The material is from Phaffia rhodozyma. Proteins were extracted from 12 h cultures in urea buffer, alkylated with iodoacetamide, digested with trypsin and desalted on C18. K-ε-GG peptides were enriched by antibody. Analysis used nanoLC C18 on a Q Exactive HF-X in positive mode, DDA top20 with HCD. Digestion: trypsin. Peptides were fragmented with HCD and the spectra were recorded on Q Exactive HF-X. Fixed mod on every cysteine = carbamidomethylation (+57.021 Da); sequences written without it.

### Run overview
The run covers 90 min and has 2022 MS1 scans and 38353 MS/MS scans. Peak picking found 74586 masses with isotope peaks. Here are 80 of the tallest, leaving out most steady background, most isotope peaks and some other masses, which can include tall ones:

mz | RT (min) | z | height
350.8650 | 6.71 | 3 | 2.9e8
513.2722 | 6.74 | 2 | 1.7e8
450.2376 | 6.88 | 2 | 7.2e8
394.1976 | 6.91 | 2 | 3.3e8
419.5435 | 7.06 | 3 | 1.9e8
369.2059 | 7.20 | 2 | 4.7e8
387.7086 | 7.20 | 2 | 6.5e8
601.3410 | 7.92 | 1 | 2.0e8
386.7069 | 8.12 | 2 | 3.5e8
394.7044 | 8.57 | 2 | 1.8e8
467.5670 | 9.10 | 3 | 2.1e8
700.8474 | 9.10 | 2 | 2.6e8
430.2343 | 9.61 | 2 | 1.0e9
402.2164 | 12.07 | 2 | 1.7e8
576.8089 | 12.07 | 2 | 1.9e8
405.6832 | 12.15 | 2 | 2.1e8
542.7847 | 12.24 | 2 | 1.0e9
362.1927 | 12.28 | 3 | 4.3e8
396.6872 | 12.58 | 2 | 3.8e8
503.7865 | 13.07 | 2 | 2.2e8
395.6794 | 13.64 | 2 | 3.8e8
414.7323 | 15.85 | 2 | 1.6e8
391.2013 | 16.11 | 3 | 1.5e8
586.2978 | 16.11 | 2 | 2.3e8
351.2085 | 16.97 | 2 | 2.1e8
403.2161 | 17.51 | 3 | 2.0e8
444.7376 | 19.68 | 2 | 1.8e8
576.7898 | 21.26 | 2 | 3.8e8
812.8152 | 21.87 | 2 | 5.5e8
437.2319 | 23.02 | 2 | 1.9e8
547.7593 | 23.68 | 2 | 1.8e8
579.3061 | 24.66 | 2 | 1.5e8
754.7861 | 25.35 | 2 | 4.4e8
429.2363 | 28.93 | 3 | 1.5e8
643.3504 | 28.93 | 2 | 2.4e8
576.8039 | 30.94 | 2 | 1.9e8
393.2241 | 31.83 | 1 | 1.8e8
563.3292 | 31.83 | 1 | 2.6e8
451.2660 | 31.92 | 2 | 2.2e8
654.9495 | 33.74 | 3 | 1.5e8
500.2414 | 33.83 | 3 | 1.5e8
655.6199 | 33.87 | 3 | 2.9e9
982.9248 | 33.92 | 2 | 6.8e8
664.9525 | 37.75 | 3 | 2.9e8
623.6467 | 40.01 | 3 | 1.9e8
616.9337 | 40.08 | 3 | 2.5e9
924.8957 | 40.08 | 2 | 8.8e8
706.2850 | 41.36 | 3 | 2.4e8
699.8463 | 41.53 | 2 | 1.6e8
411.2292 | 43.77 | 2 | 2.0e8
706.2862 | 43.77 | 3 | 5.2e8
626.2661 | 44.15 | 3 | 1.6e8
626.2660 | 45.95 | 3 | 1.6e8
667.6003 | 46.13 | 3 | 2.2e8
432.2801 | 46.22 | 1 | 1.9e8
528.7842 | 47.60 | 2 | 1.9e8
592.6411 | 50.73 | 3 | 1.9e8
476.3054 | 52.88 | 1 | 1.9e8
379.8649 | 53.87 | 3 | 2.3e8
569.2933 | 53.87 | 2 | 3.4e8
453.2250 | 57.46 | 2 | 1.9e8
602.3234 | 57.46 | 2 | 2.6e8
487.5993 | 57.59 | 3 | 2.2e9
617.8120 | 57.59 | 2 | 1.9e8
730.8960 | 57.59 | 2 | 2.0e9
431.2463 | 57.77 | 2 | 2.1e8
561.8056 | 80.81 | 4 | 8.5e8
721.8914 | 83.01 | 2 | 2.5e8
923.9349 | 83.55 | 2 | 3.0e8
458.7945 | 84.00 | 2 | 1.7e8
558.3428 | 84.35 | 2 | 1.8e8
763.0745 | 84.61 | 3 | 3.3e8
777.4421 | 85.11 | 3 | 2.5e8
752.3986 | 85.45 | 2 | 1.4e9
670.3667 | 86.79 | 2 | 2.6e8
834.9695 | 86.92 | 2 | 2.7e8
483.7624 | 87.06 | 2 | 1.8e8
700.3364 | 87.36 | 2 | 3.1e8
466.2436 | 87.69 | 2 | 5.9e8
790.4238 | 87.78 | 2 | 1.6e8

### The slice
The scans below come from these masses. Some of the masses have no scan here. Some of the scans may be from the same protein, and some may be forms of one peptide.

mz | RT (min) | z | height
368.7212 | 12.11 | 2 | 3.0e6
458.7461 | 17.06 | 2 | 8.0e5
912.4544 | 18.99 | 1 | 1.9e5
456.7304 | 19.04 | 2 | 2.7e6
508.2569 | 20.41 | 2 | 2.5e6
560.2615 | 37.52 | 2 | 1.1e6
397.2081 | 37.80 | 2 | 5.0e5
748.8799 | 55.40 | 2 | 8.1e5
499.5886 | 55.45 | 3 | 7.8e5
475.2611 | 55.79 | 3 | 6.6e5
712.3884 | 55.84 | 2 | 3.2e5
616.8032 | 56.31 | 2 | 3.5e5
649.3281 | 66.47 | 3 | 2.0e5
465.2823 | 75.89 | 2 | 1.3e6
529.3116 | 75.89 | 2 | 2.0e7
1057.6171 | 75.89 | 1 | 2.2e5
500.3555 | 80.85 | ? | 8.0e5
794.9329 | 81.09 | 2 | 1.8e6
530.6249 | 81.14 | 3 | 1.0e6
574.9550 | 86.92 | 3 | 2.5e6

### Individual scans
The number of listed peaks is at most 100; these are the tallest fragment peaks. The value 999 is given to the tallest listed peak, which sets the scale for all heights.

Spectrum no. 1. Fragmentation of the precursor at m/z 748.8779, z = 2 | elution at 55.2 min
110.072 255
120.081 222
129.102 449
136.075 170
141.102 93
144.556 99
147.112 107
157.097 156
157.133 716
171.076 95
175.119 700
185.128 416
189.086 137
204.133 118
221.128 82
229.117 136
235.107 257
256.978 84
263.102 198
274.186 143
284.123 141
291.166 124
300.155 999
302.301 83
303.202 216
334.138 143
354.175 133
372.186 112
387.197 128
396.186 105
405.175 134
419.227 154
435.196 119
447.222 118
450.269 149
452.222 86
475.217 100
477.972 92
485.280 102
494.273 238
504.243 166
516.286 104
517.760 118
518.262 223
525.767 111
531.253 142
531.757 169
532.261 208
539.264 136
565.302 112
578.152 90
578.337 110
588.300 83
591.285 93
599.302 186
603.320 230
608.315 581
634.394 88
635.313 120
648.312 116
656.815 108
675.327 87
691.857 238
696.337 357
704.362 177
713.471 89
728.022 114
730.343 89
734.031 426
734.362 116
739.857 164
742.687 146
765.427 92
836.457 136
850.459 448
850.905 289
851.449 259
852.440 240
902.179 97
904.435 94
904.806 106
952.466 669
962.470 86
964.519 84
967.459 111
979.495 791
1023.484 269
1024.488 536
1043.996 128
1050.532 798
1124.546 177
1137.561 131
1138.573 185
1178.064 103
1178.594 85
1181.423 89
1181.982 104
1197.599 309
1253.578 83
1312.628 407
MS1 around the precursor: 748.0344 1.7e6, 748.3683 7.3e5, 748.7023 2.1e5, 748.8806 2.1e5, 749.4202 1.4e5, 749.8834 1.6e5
Interpreted peaks:
- imm F, 120.08
- imm Y, 136.08
- a2, 157.13
- y1, 175.12
- b2, 185.13
- int(LD), 229.12
- int(DF-CO), 235.11
- int(DF), 263.10
- y2, 274.19
- b3, 300.16
- int(DFA), 334.14
- int(EK(gg)-H2O), 354.18
- int(EK(gg)), 372.19
- a4, 419.23
- b4, 447.22
- y4, 494.27
- b5, 518.26
- y8^2+, 525.77
- y5-NH3, 591.29
- y9^2+, 599.30
- y5, 608.32
- y10^2+, 656.82
- y11-H2O^2+, 704.36
- y6, 850.46
- y7-NH3, 962.47
- y7, 979.50
- y8, 1050.53
- y9, 1197.60
- y10, 1312.63
Peptide call: ALDFAEK(gg)NGYVR
Certainty: confident
From: 60s ribosomal protein l2 l8 (A0A0F7SJP3, Phaffia rhodozyma)

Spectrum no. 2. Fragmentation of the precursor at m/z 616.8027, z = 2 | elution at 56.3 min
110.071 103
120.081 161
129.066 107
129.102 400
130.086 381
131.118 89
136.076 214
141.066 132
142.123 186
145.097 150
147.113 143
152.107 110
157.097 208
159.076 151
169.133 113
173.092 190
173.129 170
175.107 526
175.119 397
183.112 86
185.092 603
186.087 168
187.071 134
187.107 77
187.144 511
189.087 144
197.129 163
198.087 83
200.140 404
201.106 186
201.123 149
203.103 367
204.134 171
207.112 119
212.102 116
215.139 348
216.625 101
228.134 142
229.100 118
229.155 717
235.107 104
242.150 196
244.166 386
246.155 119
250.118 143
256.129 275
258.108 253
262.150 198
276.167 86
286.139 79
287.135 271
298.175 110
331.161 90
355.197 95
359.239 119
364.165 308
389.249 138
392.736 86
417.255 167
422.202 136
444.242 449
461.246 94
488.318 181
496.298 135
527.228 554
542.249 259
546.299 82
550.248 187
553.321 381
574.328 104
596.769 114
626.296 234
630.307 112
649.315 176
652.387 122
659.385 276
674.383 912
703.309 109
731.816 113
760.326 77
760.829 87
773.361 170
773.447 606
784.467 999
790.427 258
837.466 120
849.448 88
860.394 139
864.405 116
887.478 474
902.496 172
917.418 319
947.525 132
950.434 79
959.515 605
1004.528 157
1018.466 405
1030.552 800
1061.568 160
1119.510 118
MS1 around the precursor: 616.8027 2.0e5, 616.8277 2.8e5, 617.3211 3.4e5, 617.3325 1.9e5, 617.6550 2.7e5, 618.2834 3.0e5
Interpreted peaks:
- imm F, 120.08
- y1-H2O, 129.10
- y1-NH3, 130.09
- imm Y, 136.08
- y1, 147.11
- y2-NH3, 187.11
- a2, 187.14
- b2-H2O, 197.13
- y2, 204.13
- b2, 215.14
- b3-H2O, 298.18
- b4-H2O, 355.20
- y3, 364.17
- y4, 527.23
- y5, 626.30
- y6, 773.36
- y7, 860.39
- y8, 917.42
- y9, 1018.47
- y10, 1119.51
Peptide call: LTTGSFVYCGK
Certainty: confident
From: 60s ribosomal protein l2 l8 (A0A0F7SJP3, Phaffia rhodozyma)

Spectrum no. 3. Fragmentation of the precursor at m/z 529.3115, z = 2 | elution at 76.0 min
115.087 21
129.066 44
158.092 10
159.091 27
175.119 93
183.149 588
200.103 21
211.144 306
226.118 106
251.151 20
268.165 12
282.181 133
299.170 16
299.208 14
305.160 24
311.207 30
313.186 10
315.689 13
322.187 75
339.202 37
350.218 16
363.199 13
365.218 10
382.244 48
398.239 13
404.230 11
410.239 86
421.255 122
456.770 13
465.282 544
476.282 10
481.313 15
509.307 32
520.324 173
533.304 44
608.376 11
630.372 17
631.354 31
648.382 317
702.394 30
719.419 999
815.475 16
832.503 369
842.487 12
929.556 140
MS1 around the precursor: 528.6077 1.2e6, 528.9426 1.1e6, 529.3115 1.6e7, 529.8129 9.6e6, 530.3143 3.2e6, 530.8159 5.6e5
Interpreted peaks:
- b2, 129.07
- y1-NH3, 158.09
- y1, 175.12
- int(PL-CO), 183.15
- int(AQ), 200.10
- int(PL), 211.14
- b3, 226.12
- int(APL), 282.18
- int(AQV), 299.17
- y2-NH3, 305.16
- a4, 311.21
- int(LAQ), 313.19
- y2, 322.19
- b4, 339.20
- a5, 382.24
- int(AQVV), 398.24
- y3-NH3, 404.23
- b5, 410.24
- y3, 421.26
- y8-NH3^2+, 456.77
- y8^2+, 465.28
- int(PLAQV), 509.31
- y4, 520.32
- int(PLAQVV), 608.38
- y5-NH3, 631.35
- y5, 648.38
- y6-NH3, 702.39
- y6, 719.42
- y7-NH3, 815.48
- y7, 832.50
- y8, 929.56
Peptide call: GAPLAQVVFR
Certainty: confident
From: 60s ribosomal protein l2 l8 (A0A0F7SJP3, Phaffia rhodozyma)

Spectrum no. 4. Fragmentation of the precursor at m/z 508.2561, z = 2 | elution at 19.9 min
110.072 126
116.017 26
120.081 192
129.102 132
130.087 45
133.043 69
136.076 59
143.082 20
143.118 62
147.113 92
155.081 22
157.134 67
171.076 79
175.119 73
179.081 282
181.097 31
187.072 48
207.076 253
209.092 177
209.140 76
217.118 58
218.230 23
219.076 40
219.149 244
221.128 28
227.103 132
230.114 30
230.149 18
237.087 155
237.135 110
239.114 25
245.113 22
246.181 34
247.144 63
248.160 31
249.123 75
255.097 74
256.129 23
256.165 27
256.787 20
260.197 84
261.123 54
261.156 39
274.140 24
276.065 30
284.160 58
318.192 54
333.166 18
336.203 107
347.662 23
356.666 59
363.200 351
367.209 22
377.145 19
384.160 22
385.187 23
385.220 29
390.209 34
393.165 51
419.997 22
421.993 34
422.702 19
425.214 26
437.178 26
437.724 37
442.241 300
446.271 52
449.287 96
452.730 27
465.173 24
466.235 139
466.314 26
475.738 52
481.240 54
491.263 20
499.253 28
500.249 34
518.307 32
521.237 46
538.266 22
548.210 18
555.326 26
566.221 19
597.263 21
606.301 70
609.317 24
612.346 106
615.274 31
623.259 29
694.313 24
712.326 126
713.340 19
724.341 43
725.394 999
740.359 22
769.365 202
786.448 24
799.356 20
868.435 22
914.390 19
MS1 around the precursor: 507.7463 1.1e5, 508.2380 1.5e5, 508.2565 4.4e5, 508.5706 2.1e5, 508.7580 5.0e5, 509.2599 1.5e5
Interpreted peaks:
- imm F, 120.08
- y1-H2O, 129.10
- y1-NH3, 130.09
- imm C(cam), 133.04
- imm Y, 136.08
- y1, 147.11
- a2, 219.15
- b2, 247.14
- y5^2+, 385.19
- y3, 446.27
- prec-H2O^2+, 499.25
- y4, 606.30
- y5, 769.37
- y6, 868.44
Peptide call: FVYCGK(gg)K
Certainty: fairly confident
From: 60s ribosomal protein l2 l8 (A0A0F7SJP3, Phaffia rhodozyma)

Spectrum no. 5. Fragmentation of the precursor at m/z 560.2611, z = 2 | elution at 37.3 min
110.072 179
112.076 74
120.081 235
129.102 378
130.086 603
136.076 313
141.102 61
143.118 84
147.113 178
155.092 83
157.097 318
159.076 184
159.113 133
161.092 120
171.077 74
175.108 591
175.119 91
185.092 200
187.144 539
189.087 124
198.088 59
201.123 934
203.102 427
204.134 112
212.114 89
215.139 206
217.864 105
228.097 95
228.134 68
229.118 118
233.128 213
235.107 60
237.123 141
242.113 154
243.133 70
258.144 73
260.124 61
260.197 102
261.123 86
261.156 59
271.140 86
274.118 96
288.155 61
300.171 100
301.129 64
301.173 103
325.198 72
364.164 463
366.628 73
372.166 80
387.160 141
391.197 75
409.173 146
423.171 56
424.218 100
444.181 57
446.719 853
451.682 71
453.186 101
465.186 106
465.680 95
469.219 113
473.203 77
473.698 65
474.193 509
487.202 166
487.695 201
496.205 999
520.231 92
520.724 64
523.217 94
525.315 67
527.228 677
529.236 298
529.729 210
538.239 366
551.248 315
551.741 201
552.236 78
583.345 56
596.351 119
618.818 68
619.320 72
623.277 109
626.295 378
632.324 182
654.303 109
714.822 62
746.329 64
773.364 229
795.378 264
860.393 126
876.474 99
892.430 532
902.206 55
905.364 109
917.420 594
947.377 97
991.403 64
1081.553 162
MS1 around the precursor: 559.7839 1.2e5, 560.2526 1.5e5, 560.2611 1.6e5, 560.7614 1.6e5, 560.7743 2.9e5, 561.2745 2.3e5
Against scan 2, this peptide measures about 113.08 Da lighter. Recurring here: that scan's y1, y2, y3, y4, y5, y6, y7 and y8.
Interpreted peaks:
- imm F, 120.08
- y1-H2O, 129.10
- y1-NH3, 130.09
- imm Y, 136.08
- y1, 147.11
- a2, 175.11
- b2-H2O, 185.09
- b2, 203.10
- y2, 204.13
- b3-H2O, 242.11
- b3, 260.12
- y3, 364.16
- int(GSFV), 391.20
- int(VYC), 423.17
- y4, 527.23
- prec-NH3^2+, 551.74
- y5, 626.30
- y6, 773.36
- y7, 860.39
- y8, 917.42
Peptide call: TTGSFVYCGK
Certainty: confident
From: 60s ribosomal protein l2 l8 (A0A0F7SJP3, Phaffia rhodozyma)

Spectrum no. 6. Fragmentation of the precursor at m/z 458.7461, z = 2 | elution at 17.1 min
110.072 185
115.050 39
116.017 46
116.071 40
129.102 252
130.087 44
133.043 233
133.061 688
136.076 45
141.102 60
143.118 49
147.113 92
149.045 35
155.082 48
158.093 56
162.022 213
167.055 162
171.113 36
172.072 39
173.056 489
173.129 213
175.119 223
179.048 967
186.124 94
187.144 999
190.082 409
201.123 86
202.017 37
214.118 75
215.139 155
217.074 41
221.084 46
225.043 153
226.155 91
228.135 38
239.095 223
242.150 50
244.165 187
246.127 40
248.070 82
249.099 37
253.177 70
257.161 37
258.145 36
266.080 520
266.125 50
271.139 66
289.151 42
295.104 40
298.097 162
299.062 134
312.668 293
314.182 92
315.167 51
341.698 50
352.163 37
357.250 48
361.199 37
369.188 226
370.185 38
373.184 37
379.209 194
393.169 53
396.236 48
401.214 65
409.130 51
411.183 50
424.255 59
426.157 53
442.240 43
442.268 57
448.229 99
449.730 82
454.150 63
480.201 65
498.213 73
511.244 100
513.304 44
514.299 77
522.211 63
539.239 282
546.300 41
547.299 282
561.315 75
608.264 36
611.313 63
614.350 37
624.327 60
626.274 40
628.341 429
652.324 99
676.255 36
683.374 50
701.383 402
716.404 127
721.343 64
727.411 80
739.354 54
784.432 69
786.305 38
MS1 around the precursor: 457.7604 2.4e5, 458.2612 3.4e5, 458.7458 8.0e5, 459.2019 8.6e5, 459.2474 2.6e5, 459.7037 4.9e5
Interpreted peaks:
- y1-H2O, 115.05
- y1, 133.06
- y2-H2O, 172.07
- y2-NH3, 173.06
- y2, 190.08
- y3-H2O, 271.14
- y3, 289.15
- b2, 314.18
- b3, 401.21
- b4, 514.30
- b5-NH3, 611.31
- b5, 628.34
- b6, 727.41
- b7, 784.43
Peptide call: K(gg)ASLNVGN
Certainty: confident
From: 60s ribosomal protein l2 l8 (A0A0F7SJP3, Phaffia rhodozyma)

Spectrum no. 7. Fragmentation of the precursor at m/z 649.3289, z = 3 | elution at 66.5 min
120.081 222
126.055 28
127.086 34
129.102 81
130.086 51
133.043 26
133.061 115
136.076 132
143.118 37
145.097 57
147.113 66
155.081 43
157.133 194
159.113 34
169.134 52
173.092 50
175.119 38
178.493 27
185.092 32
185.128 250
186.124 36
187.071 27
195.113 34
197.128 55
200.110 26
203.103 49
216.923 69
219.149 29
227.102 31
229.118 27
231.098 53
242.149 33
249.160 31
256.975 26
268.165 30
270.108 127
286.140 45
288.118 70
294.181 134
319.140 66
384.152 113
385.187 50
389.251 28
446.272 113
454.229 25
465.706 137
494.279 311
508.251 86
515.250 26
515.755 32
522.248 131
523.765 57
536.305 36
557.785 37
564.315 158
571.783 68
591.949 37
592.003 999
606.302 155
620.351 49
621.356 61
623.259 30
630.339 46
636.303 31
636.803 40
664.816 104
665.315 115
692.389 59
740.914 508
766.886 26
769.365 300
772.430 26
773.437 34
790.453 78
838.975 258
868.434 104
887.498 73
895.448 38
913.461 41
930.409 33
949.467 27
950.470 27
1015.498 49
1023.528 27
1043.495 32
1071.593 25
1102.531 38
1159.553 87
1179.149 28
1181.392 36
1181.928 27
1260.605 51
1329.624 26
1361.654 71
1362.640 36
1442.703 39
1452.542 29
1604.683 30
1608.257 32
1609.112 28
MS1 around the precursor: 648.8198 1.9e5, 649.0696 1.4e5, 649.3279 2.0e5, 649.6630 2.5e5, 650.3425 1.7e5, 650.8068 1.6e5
Against scan 4, this peptide measures about 930.47 Da heavier. Recurring here: that scan's y1, y3, y4, y5, y5^2+ and y6.
Interpreted peaks:
- imm F, 120.08
- y1-H2O, 129.10
- y1-NH3, 130.09
- imm C(cam), 133.04
- imm Y, 136.08
- y1, 147.11
- a2, 157.13
- b2, 185.13
- b3-H2O, 268.17
- int(TEG-H2O), 270.11
- int(TEG), 288.12
- y5^2+, 385.19
- y2, 389.25
- y3, 446.27
- b5-H2O, 454.23
- y7^2+, 508.25
- y4, 606.30
- int(YCGK(gg)), 623.26
- y5, 769.37
- y6, 868.43
- b10-H2O, 913.46
- y7, 1015.50
- y8, 1102.53
- y9, 1159.55
- y10, 1260.61
- y11, 1361.65
Peptide call: IATEGLTTGSFVYCGK(gg)K
Certainty: confident
From: 60s ribosomal protein l2 l8 (A0A0F7SJP3, Phaffia rhodozyma)

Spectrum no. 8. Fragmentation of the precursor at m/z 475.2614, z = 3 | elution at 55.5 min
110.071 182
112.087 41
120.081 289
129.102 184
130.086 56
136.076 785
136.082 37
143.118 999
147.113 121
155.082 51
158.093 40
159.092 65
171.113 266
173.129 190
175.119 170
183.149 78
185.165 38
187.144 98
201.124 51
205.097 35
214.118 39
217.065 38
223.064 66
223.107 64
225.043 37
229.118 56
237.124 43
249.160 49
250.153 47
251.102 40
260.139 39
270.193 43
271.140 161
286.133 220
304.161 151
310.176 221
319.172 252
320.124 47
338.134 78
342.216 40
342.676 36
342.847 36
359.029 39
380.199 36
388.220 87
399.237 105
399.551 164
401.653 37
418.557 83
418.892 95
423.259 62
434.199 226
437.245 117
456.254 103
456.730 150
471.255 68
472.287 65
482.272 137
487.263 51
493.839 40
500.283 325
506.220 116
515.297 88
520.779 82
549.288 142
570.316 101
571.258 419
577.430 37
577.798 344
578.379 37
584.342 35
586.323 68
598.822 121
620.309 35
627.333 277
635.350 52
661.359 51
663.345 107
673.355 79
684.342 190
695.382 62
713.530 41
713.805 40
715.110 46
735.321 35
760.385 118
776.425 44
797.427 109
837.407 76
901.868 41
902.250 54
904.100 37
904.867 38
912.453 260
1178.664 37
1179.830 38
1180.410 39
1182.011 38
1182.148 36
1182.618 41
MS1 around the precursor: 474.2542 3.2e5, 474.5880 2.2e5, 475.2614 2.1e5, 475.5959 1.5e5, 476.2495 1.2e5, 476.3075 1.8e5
Interpreted peaks:
- imm H, 110.07
- imm R-NH3, 112.09
- a2, 143.12
- y1-NH3, 158.09
- b2, 171.11
- y1, 175.12
- y5^2+, 286.13
- y3, 319.17
- y6^2+, 342.68
- y10^3+, 418.56
- y10^3+ 13C, 418.89
- y4, 434.20
- y11^3+, 456.25
- y8^2+, 456.73
- int(K(gg)DI), 471.26
- y5, 571.26
- y9^2+, 577.80
- int(K(gg)DII), 584.34
- y10^2+, 627.33
- y6, 684.34
- y7, 797.43
- y8, 912.45
Peptide call: GIVK(gg)DIIHDSGR
Certainty: confident
From: 60s ribosomal protein l2 l8 (A0A0F7SJP3, Phaffia rhodozyma)

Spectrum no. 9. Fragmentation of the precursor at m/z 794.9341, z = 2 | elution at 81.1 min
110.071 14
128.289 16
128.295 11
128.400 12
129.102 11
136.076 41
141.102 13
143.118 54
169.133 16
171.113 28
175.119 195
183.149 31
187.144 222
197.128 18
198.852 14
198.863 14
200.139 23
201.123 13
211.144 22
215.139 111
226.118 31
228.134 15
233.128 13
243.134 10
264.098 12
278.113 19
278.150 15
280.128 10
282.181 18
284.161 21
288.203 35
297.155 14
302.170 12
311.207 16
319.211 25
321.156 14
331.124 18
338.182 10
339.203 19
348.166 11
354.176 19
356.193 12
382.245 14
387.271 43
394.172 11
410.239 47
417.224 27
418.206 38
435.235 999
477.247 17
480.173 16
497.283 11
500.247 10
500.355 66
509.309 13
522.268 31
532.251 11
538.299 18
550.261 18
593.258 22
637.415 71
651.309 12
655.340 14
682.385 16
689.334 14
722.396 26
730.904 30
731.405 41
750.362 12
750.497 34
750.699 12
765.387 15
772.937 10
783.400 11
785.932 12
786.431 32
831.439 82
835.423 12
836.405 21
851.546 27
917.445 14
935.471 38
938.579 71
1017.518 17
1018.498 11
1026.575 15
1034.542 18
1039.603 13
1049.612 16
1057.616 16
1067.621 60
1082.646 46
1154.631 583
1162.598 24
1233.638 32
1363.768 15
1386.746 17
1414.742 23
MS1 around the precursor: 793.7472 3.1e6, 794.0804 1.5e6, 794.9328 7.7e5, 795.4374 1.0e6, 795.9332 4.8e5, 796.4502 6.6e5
Compared with scan 3, this peptide measures about 531.25 Da heavier. Recurring here: that scan's b3, b4, b5 and y1. Moved by the same mass, divided by the ion's charge: scan 3's y8^2+ to 730.90 (y12^2+ here).
Interpreted peaks:
- imm Y, 136.08
- y1, 175.12
- int(PL-CO), 183.15
- int(QV-CO), 200.14
- int(PL), 211.14
- b3, 226.12
- int(QV), 228.13
- int(APL), 282.18
- a4, 311.21
- y2-NH3, 321.16
- y2, 338.18
- b4, 339.20
- a5, 382.25
- b5, 410.24
- y3-H2O, 417.22
- y3-NH3, 418.21
- y3, 435.24
- int(PLAQV), 509.31
- y4-H2O, 532.25
- b6, 538.30
- y4, 550.26
- y5-NH3, 689.33
- y12-NH3^2+, 722.40
- y12^2+, 730.90
- y12^2+ 13C, 731.41
- prec-H2O^2+, 785.93
- y6-H2O, 835.42
- y6-NH3, 836.41
- y7-NH3, 935.47
- y8-NH3, 1034.54
- b10, 1039.60
- b11, 1154.63
- y9-NH3, 1162.60
- y10-NH3, 1233.64
- a13, 1386.75
- b13, 1414.74
Peptide call: GAPLAQVVFRDPYR
Certainty: confident
From: 60s ribosomal protein l2 l8 (A0A0F7SJP3, Phaffia rhodozyma)

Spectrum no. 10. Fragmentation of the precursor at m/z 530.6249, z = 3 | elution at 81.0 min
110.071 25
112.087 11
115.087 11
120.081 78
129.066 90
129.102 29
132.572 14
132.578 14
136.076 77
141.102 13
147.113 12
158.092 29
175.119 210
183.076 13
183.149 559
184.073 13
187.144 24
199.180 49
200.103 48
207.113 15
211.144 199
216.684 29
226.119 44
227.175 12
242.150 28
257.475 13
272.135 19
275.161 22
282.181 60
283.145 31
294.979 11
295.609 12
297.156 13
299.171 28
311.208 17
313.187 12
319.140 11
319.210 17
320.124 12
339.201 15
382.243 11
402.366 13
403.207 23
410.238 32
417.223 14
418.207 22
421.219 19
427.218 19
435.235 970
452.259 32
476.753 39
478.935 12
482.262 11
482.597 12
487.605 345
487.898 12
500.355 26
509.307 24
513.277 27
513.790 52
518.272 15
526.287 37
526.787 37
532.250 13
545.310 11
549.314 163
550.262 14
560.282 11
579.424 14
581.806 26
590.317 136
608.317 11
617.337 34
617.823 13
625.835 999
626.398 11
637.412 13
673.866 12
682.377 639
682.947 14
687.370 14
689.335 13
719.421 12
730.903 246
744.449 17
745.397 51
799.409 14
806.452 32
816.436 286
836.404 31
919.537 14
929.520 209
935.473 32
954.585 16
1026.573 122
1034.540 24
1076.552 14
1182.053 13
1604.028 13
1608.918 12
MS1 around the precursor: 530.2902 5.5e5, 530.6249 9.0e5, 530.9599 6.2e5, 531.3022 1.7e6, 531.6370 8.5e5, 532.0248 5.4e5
Interpreted peaks:
- imm R-NH3, 112.09
- imm F, 120.08
- b2, 129.07
- imm Y, 136.08
- y1-NH3, 158.09
- y1, 175.12
- int(PL-CO), 183.15
- int(AQ), 200.10
- int(PL), 211.14
- b3, 226.12
- int(RD), 272.14
- int(APL), 282.18
- int(AQV), 299.17
- a4, 311.21
- int(LAQ), 313.19
- b4, 339.20
- a5, 382.24
- b5, 410.24
- y3-H2O, 417.22
- y3-NH3, 418.21
- y6^2+, 427.22
- y3, 435.24
- y7^2+, 476.75
- y12^3+, 487.61
- int(PLAQV), 509.31
- int(VFRD), 518.27
- y8^2+, 526.29
- y8^2+ 13C, 526.79
- y4-H2O, 532.25
- y4, 550.26
- y9-NH3^2+, 581.81
- y9^2+, 590.32
- b12-H2O^2+, 617.34
- y10^2+, 625.84
- y11-NH3^2+, 673.87
- y11^2+, 682.38
- y5-NH3, 689.34
- y12^2+, 730.90
- y6-NH3, 836.40
- y7-NH3, 935.47
- y8-NH3, 1034.54
Peptide call: GAPLAQVVFRDPYR as its M+1 isotope
Certainty: confident
From: 60s ribosomal protein l2 l8 (A0A0F7SJP3, Phaffia rhodozyma)

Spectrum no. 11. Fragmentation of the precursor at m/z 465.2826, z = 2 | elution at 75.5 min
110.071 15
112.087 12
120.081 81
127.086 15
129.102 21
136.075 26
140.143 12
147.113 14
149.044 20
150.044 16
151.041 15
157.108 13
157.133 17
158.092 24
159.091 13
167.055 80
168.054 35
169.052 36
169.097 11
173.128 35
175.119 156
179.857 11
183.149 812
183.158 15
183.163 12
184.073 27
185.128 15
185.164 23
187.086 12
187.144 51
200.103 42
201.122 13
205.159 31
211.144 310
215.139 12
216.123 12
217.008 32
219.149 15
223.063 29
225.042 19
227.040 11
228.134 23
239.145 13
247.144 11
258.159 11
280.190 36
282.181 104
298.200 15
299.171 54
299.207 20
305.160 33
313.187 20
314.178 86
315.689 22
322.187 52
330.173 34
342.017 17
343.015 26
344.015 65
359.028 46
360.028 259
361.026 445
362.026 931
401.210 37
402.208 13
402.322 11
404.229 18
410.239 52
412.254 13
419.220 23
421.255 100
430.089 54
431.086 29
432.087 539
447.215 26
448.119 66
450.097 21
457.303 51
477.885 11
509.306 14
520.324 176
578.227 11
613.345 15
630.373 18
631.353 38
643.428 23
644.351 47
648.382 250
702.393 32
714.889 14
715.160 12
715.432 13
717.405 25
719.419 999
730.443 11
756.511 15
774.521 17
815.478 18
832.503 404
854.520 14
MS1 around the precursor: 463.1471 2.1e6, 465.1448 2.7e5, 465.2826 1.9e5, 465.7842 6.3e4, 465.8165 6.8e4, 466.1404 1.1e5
Against scan 3, the neutral mass is about 128.06 Da lighter. The two peak together, so the shorter may have broken off the longer in the ion source. The peaks in common include that scan's y1, y2, y3, y4, y5, y6 and y7. Shifted by that mass: scan 3's b4 to 211.14 (b2 here), b5 to 282.18 (b3 here).
Interpreted peaks:
- imm R-NH3, 112.09
- imm F, 120.08
- y1-H2O, 157.11
- int(LA-CO), 157.13
- y1-NH3, 158.09
- y1, 175.12
- a2, 183.15
- int(LA), 185.13
- int(AQ), 200.10
- b2, 211.14
- int(VF-CO), 219.15
- int(QV), 228.13
- int(VF), 247.14
- b3, 282.18
- int(AQV), 299.17
- y2-NH3, 305.16
- int(LAQ), 313.19
- y2, 322.19
- y3-NH3, 404.23
- b4, 410.24
- int(LAQV), 412.25
- y3, 421.26
- b5, 509.31
- y4, 520.32
- y5-NH3, 631.35
- y5, 648.38
- y6-NH3, 702.39
- y6, 719.42
- y7-NH3, 815.48
- y7, 832.50
Peptide call: PLAQVVFR
Certainty: confident
From: 60s ribosomal protein l2 l8 (A0A0F7SJP3, Phaffia rhodozyma)

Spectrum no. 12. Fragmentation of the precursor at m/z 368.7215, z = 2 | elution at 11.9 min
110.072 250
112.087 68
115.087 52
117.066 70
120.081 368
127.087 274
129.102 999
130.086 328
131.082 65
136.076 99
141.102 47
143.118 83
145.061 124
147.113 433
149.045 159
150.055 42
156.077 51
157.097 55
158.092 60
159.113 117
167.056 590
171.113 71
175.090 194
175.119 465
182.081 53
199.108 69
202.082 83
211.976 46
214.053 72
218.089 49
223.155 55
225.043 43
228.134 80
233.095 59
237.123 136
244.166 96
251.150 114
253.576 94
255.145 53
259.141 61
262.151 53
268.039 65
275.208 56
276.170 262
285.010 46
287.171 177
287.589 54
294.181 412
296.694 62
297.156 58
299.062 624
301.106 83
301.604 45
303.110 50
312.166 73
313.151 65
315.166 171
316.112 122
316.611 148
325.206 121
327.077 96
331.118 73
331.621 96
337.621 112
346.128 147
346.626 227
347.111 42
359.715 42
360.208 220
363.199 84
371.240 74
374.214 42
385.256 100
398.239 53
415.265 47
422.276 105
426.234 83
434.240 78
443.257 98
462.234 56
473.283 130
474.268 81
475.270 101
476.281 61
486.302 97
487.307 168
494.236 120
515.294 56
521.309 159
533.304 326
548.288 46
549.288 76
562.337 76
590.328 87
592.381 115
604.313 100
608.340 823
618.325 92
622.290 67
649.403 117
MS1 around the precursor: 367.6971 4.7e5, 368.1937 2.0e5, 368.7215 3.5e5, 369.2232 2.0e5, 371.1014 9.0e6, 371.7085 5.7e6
Interpreted peaks:
- imm F, 120.08
- y1-H2O, 129.10
- y1-NH3, 130.09
- y1, 147.11
- b2-NH3, 199.11
- int(SGG), 202.08
- int(GGI), 228.13
- b3-H2O, 255.15
- y2-H2O, 276.17
- y2, 294.18
- b4-H2O, 312.17
- b4-NH3, 313.15
- int(SGGI), 315.17
- prec-H2O^2+, 359.72
- prec-NH3^2+, 360.21
- a5, 415.27
- b5-NH3, 426.23
- b5, 443.26
- y5, 521.31
- a6, 562.34
- b6, 590.33
- y6, 608.34
Peptide call: KSGGIFK
Certainty: fairly confident
From: 60s ribosomal protein l2 l8 (A0A0F7SJP3, Phaffia rhodozyma)

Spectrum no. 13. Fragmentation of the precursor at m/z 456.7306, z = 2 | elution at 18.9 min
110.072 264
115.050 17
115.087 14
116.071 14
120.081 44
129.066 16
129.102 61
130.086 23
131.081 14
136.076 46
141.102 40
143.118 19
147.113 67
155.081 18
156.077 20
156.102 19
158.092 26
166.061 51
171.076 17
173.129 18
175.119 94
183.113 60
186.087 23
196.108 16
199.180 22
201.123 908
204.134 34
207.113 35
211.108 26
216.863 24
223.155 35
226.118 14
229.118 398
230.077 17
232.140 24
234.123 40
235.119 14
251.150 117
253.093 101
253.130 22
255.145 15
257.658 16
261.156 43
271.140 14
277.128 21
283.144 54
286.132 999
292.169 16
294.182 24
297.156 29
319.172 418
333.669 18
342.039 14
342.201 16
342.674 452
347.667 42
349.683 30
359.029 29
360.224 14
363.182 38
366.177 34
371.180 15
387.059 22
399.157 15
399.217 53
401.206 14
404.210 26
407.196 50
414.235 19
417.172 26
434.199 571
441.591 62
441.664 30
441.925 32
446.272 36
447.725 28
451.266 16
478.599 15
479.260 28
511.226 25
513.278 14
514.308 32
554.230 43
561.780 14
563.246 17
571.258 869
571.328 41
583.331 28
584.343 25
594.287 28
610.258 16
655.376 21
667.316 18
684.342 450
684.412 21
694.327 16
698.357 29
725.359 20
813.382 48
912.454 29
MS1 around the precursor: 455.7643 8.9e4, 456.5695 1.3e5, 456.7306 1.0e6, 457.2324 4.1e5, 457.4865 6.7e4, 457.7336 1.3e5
Relative to scan 8, the neutral mass is about 511.32 Da lighter. The peaks in common include scan 8's y1, y3, y4, y5, y5^2+, y6 and y6^2+.
Interpreted peaks:
- imm H, 110.07
- y1-NH3, 158.09
- y1, 175.12
- a2, 201.12
- b2-H2O, 211.11
- int(IH-CO), 223.16
- b2, 229.12
- y2, 232.14
- int(IH), 251.15
- int(HD), 253.09
- y5-H2O^2+, 277.13
- y5^2+, 286.13
- y3, 319.17
- y6-H2O^2+, 333.67
- b3, 342.20
- y6^2+, 342.67
- int(IHD), 366.18
- y7^2+, 399.22
- y4-NH3, 417.17
- y4, 434.20
- prec-H2O^2+, 447.73
- a4, 451.27
- b4, 479.26
- y5-NH3, 554.23
- y5, 571.26
- b5, 594.29
- y6-NH3, 667.32
- y6, 684.34
- prec, 912.45
Peptide call: DIIHDSGR
Certainty: confident
From: 60s ribosomal protein l2 l8 (A0A0F7SJP3, Phaffia rhodozyma)

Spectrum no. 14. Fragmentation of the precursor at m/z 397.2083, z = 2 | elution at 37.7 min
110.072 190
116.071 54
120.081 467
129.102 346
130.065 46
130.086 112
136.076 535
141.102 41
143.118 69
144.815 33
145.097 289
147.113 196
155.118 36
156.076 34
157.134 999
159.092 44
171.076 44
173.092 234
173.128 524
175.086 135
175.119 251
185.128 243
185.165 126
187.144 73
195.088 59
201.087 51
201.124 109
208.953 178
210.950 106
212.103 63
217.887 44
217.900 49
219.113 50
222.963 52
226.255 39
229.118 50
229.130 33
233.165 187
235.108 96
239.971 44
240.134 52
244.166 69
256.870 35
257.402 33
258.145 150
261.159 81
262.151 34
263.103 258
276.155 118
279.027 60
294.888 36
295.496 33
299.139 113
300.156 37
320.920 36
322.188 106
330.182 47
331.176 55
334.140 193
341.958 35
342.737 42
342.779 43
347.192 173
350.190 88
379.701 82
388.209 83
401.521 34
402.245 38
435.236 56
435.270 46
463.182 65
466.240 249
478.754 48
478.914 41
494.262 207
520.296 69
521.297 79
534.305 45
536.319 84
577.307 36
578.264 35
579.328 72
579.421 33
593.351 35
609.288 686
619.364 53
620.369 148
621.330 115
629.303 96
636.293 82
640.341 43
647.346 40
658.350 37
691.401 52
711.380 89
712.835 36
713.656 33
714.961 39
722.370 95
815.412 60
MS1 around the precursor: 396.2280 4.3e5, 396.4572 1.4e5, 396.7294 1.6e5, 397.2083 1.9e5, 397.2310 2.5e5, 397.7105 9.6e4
Against scan 1, this peptide measures about 703.34 Da lighter. The peaks in common include that scan's b2 and b3. Moved by the same mass: that scan's y7 to 276.16 (y2 here), y8 to 347.19 (y3 here), y9 to 494.26 (y4 here), y10 to 609.29 (y5 here).
Interpreted peaks:
- imm F, 120.08
- y1-H2O, 129.10
- y1-NH3, 130.09
- y1, 147.11
- a2, 157.13
- b2, 185.13
- y2-H2O, 258.15
- y2, 276.16
- b3, 300.16
- int(DFA), 334.14
- y3, 347.19
- int(DFAE), 463.18
- y4, 494.26
- y5, 609.29
- y6, 722.37
Peptide call: ALDFAEK
Certainty: confident
From: 60s ribosomal protein l2 l8 (A0A0F7SJP3, Phaffia rhodozyma)

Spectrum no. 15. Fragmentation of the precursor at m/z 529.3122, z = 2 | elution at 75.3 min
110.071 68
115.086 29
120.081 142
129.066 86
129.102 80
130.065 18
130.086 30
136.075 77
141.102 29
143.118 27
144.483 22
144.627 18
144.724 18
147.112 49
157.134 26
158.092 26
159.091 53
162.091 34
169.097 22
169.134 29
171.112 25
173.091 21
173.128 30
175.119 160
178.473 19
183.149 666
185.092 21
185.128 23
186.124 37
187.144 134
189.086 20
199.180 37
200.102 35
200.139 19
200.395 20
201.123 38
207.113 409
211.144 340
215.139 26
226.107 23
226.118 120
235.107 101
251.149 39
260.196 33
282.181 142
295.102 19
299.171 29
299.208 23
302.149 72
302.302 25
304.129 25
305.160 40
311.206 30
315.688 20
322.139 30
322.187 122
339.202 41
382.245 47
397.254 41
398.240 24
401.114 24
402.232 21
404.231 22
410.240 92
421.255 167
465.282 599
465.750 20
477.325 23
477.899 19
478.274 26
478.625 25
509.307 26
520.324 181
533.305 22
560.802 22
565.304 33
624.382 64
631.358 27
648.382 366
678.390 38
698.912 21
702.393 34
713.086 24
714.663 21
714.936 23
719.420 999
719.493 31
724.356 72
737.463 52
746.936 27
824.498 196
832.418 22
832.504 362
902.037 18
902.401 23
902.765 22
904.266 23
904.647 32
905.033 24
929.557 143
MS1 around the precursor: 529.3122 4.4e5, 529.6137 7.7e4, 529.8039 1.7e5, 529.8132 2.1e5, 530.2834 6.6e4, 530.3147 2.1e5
The same precursor as scan 3. Recurring here: scan 3's y2, y3, y4, y5, y6, y7, y8 and y8^2+.
Interpreted peaks:
- imm F, 120.08
- b2, 129.07
- int(AP-CO), 141.10
- int(LA-CO), 157.13
- y1-NH3, 158.09
- int(AP), 169.10
- y1, 175.12
- int(PL-CO), 183.15
- int(LA), 185.13
- int(AQ), 200.10
- int(PL), 211.14
- b3, 226.12
- int(APL), 282.18
- int(AQV), 299.17
- y2-NH3, 305.16
- a4, 311.21
- y2, 322.19
- b4, 339.20
- a5, 382.25
- int(AQVV), 398.24
- y3-NH3, 404.23
- b5, 410.24
- y3, 421.26
- y8^2+, 465.28
- int(PLAQV), 509.31
- y4, 520.32
- y5-NH3, 631.36
- y5, 648.38
- y6-NH3, 702.39
- y6, 719.42
- y7, 832.50
- y8, 929.56
Peptide call: GAPLAQVVFR
Certainty: confident
From: 60s ribosomal protein l2 l8 (A0A0F7SJP3, Phaffia rhodozyma)
Further peaks fit a co-eluting peptide: SFSLNLHLK, 2+, precursor 529.80. Ions: y1 147.11, b2 235.11, y2 260.20, b3 322.14, y3 397.25, y5 624.38, y6 737.46, y7 824.50

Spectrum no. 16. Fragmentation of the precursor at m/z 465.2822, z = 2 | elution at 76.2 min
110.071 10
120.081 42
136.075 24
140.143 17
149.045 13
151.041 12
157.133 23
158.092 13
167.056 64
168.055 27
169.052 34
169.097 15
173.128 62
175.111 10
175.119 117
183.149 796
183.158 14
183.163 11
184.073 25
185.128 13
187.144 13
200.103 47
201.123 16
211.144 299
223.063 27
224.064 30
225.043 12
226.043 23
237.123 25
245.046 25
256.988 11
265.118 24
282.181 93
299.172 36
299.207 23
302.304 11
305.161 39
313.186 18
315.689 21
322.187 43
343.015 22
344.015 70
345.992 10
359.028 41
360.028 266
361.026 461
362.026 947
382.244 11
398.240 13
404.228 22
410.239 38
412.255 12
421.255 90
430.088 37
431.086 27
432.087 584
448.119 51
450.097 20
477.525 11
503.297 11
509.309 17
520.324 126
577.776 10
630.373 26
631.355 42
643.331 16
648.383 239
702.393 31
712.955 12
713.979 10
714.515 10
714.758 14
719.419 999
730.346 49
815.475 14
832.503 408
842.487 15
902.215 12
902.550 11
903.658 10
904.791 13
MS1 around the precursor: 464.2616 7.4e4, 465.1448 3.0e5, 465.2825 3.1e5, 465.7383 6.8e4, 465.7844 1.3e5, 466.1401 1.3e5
Same precursor as scan 11. Recurring here: that scan's b5, y1, y2, y3, y4, y5, y6 and y7.
Interpreted peaks:
- imm F, 120.08
- int(LA-CO), 157.13
- y1-NH3, 158.09
- y1, 175.12
- a2, 183.15
- int(LA), 185.13
- int(AQ), 200.10
- b2, 211.14
- b3, 282.18
- int(AQV), 299.17
- y2-NH3, 305.16
- int(LAQ), 313.19
- y2, 322.19
- a4, 382.24
- int(AQVV), 398.24
- y3-NH3, 404.23
- b4, 410.24
- int(LAQV), 412.26
- y3, 421.26
- y4-NH3, 503.30
- b5, 509.31
- y4, 520.32
- y5-NH3, 631.36
- y5, 648.38
- y6-NH3, 702.39
- y6, 719.42
- y7-NH3, 815.48
- y7, 832.50
Peptide call: PLAQVVFR
Certainty: confident
From: 60s ribosomal protein l2 l8 (A0A0F7SJP3, Phaffia rhodozyma)

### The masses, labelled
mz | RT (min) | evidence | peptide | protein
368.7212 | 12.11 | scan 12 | KSGGIFK | 60s ribosomal protein l2 l8 (A0A0F7SJP3)
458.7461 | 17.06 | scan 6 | K(gg)ASLNVGN | 60s ribosomal protein l2 l8 (A0A0F7SJP3)
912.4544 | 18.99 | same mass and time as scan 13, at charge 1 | DIIHDSGR | 60s ribosomal protein l2 l8 (A0A0F7SJP3)
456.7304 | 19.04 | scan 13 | DIIHDSGR | 60s ribosomal protein l2 l8 (A0A0F7SJP3)
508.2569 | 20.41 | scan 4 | FVYCGK(gg)K | 60s ribosomal protein l2 l8 (A0A0F7SJP3)
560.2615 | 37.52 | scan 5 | TTGSFVYCGK | 60s ribosomal protein l2 l8 (A0A0F7SJP3)
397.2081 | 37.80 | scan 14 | ALDFAEK | 60s ribosomal protein l2 l8 (A0A0F7SJP3)
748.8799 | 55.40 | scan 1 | ALDFAEK(gg)NGYVR | 60s ribosomal protein l2 l8 (A0A0F7SJP3)
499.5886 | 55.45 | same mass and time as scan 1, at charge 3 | ALDFAEK(gg)NGYVR | 60s ribosomal protein l2 l8 (A0A0F7SJP3)
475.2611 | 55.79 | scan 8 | GIVK(gg)DIIHDSGR | 60s ribosomal protein l2 l8 (A0A0F7SJP3)
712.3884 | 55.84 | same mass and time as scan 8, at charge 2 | GIVK(gg)DIIHDSGR | 60s ribosomal protein l2 l8 (A0A0F7SJP3)
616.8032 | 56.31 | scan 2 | LTTGSFVYCGK | 60s ribosomal protein l2 l8 (A0A0F7SJP3)
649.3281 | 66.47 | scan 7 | IATEGLTTGSFVYCGK(gg)K | 60s ribosomal protein l2 l8 (A0A0F7SJP3)
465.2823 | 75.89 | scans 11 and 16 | PLAQVVFR | 60s ribosomal protein l2 l8 (A0A0F7SJP3)
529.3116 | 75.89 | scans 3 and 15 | GAPLAQVVFR | 60s ribosomal protein l2 l8 (A0A0F7SJP3)
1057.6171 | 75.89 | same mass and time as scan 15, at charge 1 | GAPLAQVVFR | 60s ribosomal protein l2 l8 (A0A0F7SJP3)
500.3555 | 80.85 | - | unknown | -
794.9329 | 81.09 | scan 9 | GAPLAQVVFRDPYR | 60s ribosomal protein l2 l8 (A0A0F7SJP3)
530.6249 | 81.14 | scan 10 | GAPLAQVVFRDPYR as its M+1 isotope | 60s ribosomal protein l2 l8 (A0A0F7SJP3)
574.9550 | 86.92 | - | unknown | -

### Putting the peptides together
- Scans 1, 2, 3, 4, 5, 6, 7, 8, 9, 10, 11, 12, 13, 14, 15 and 16: 13 peptides of 60s ribosomal protein l2 l8 (A0A0F7SJP3, Phaffia rhodozyma). These scans cover residues 10-16, 30-67 and 76-99 of its 252 residues.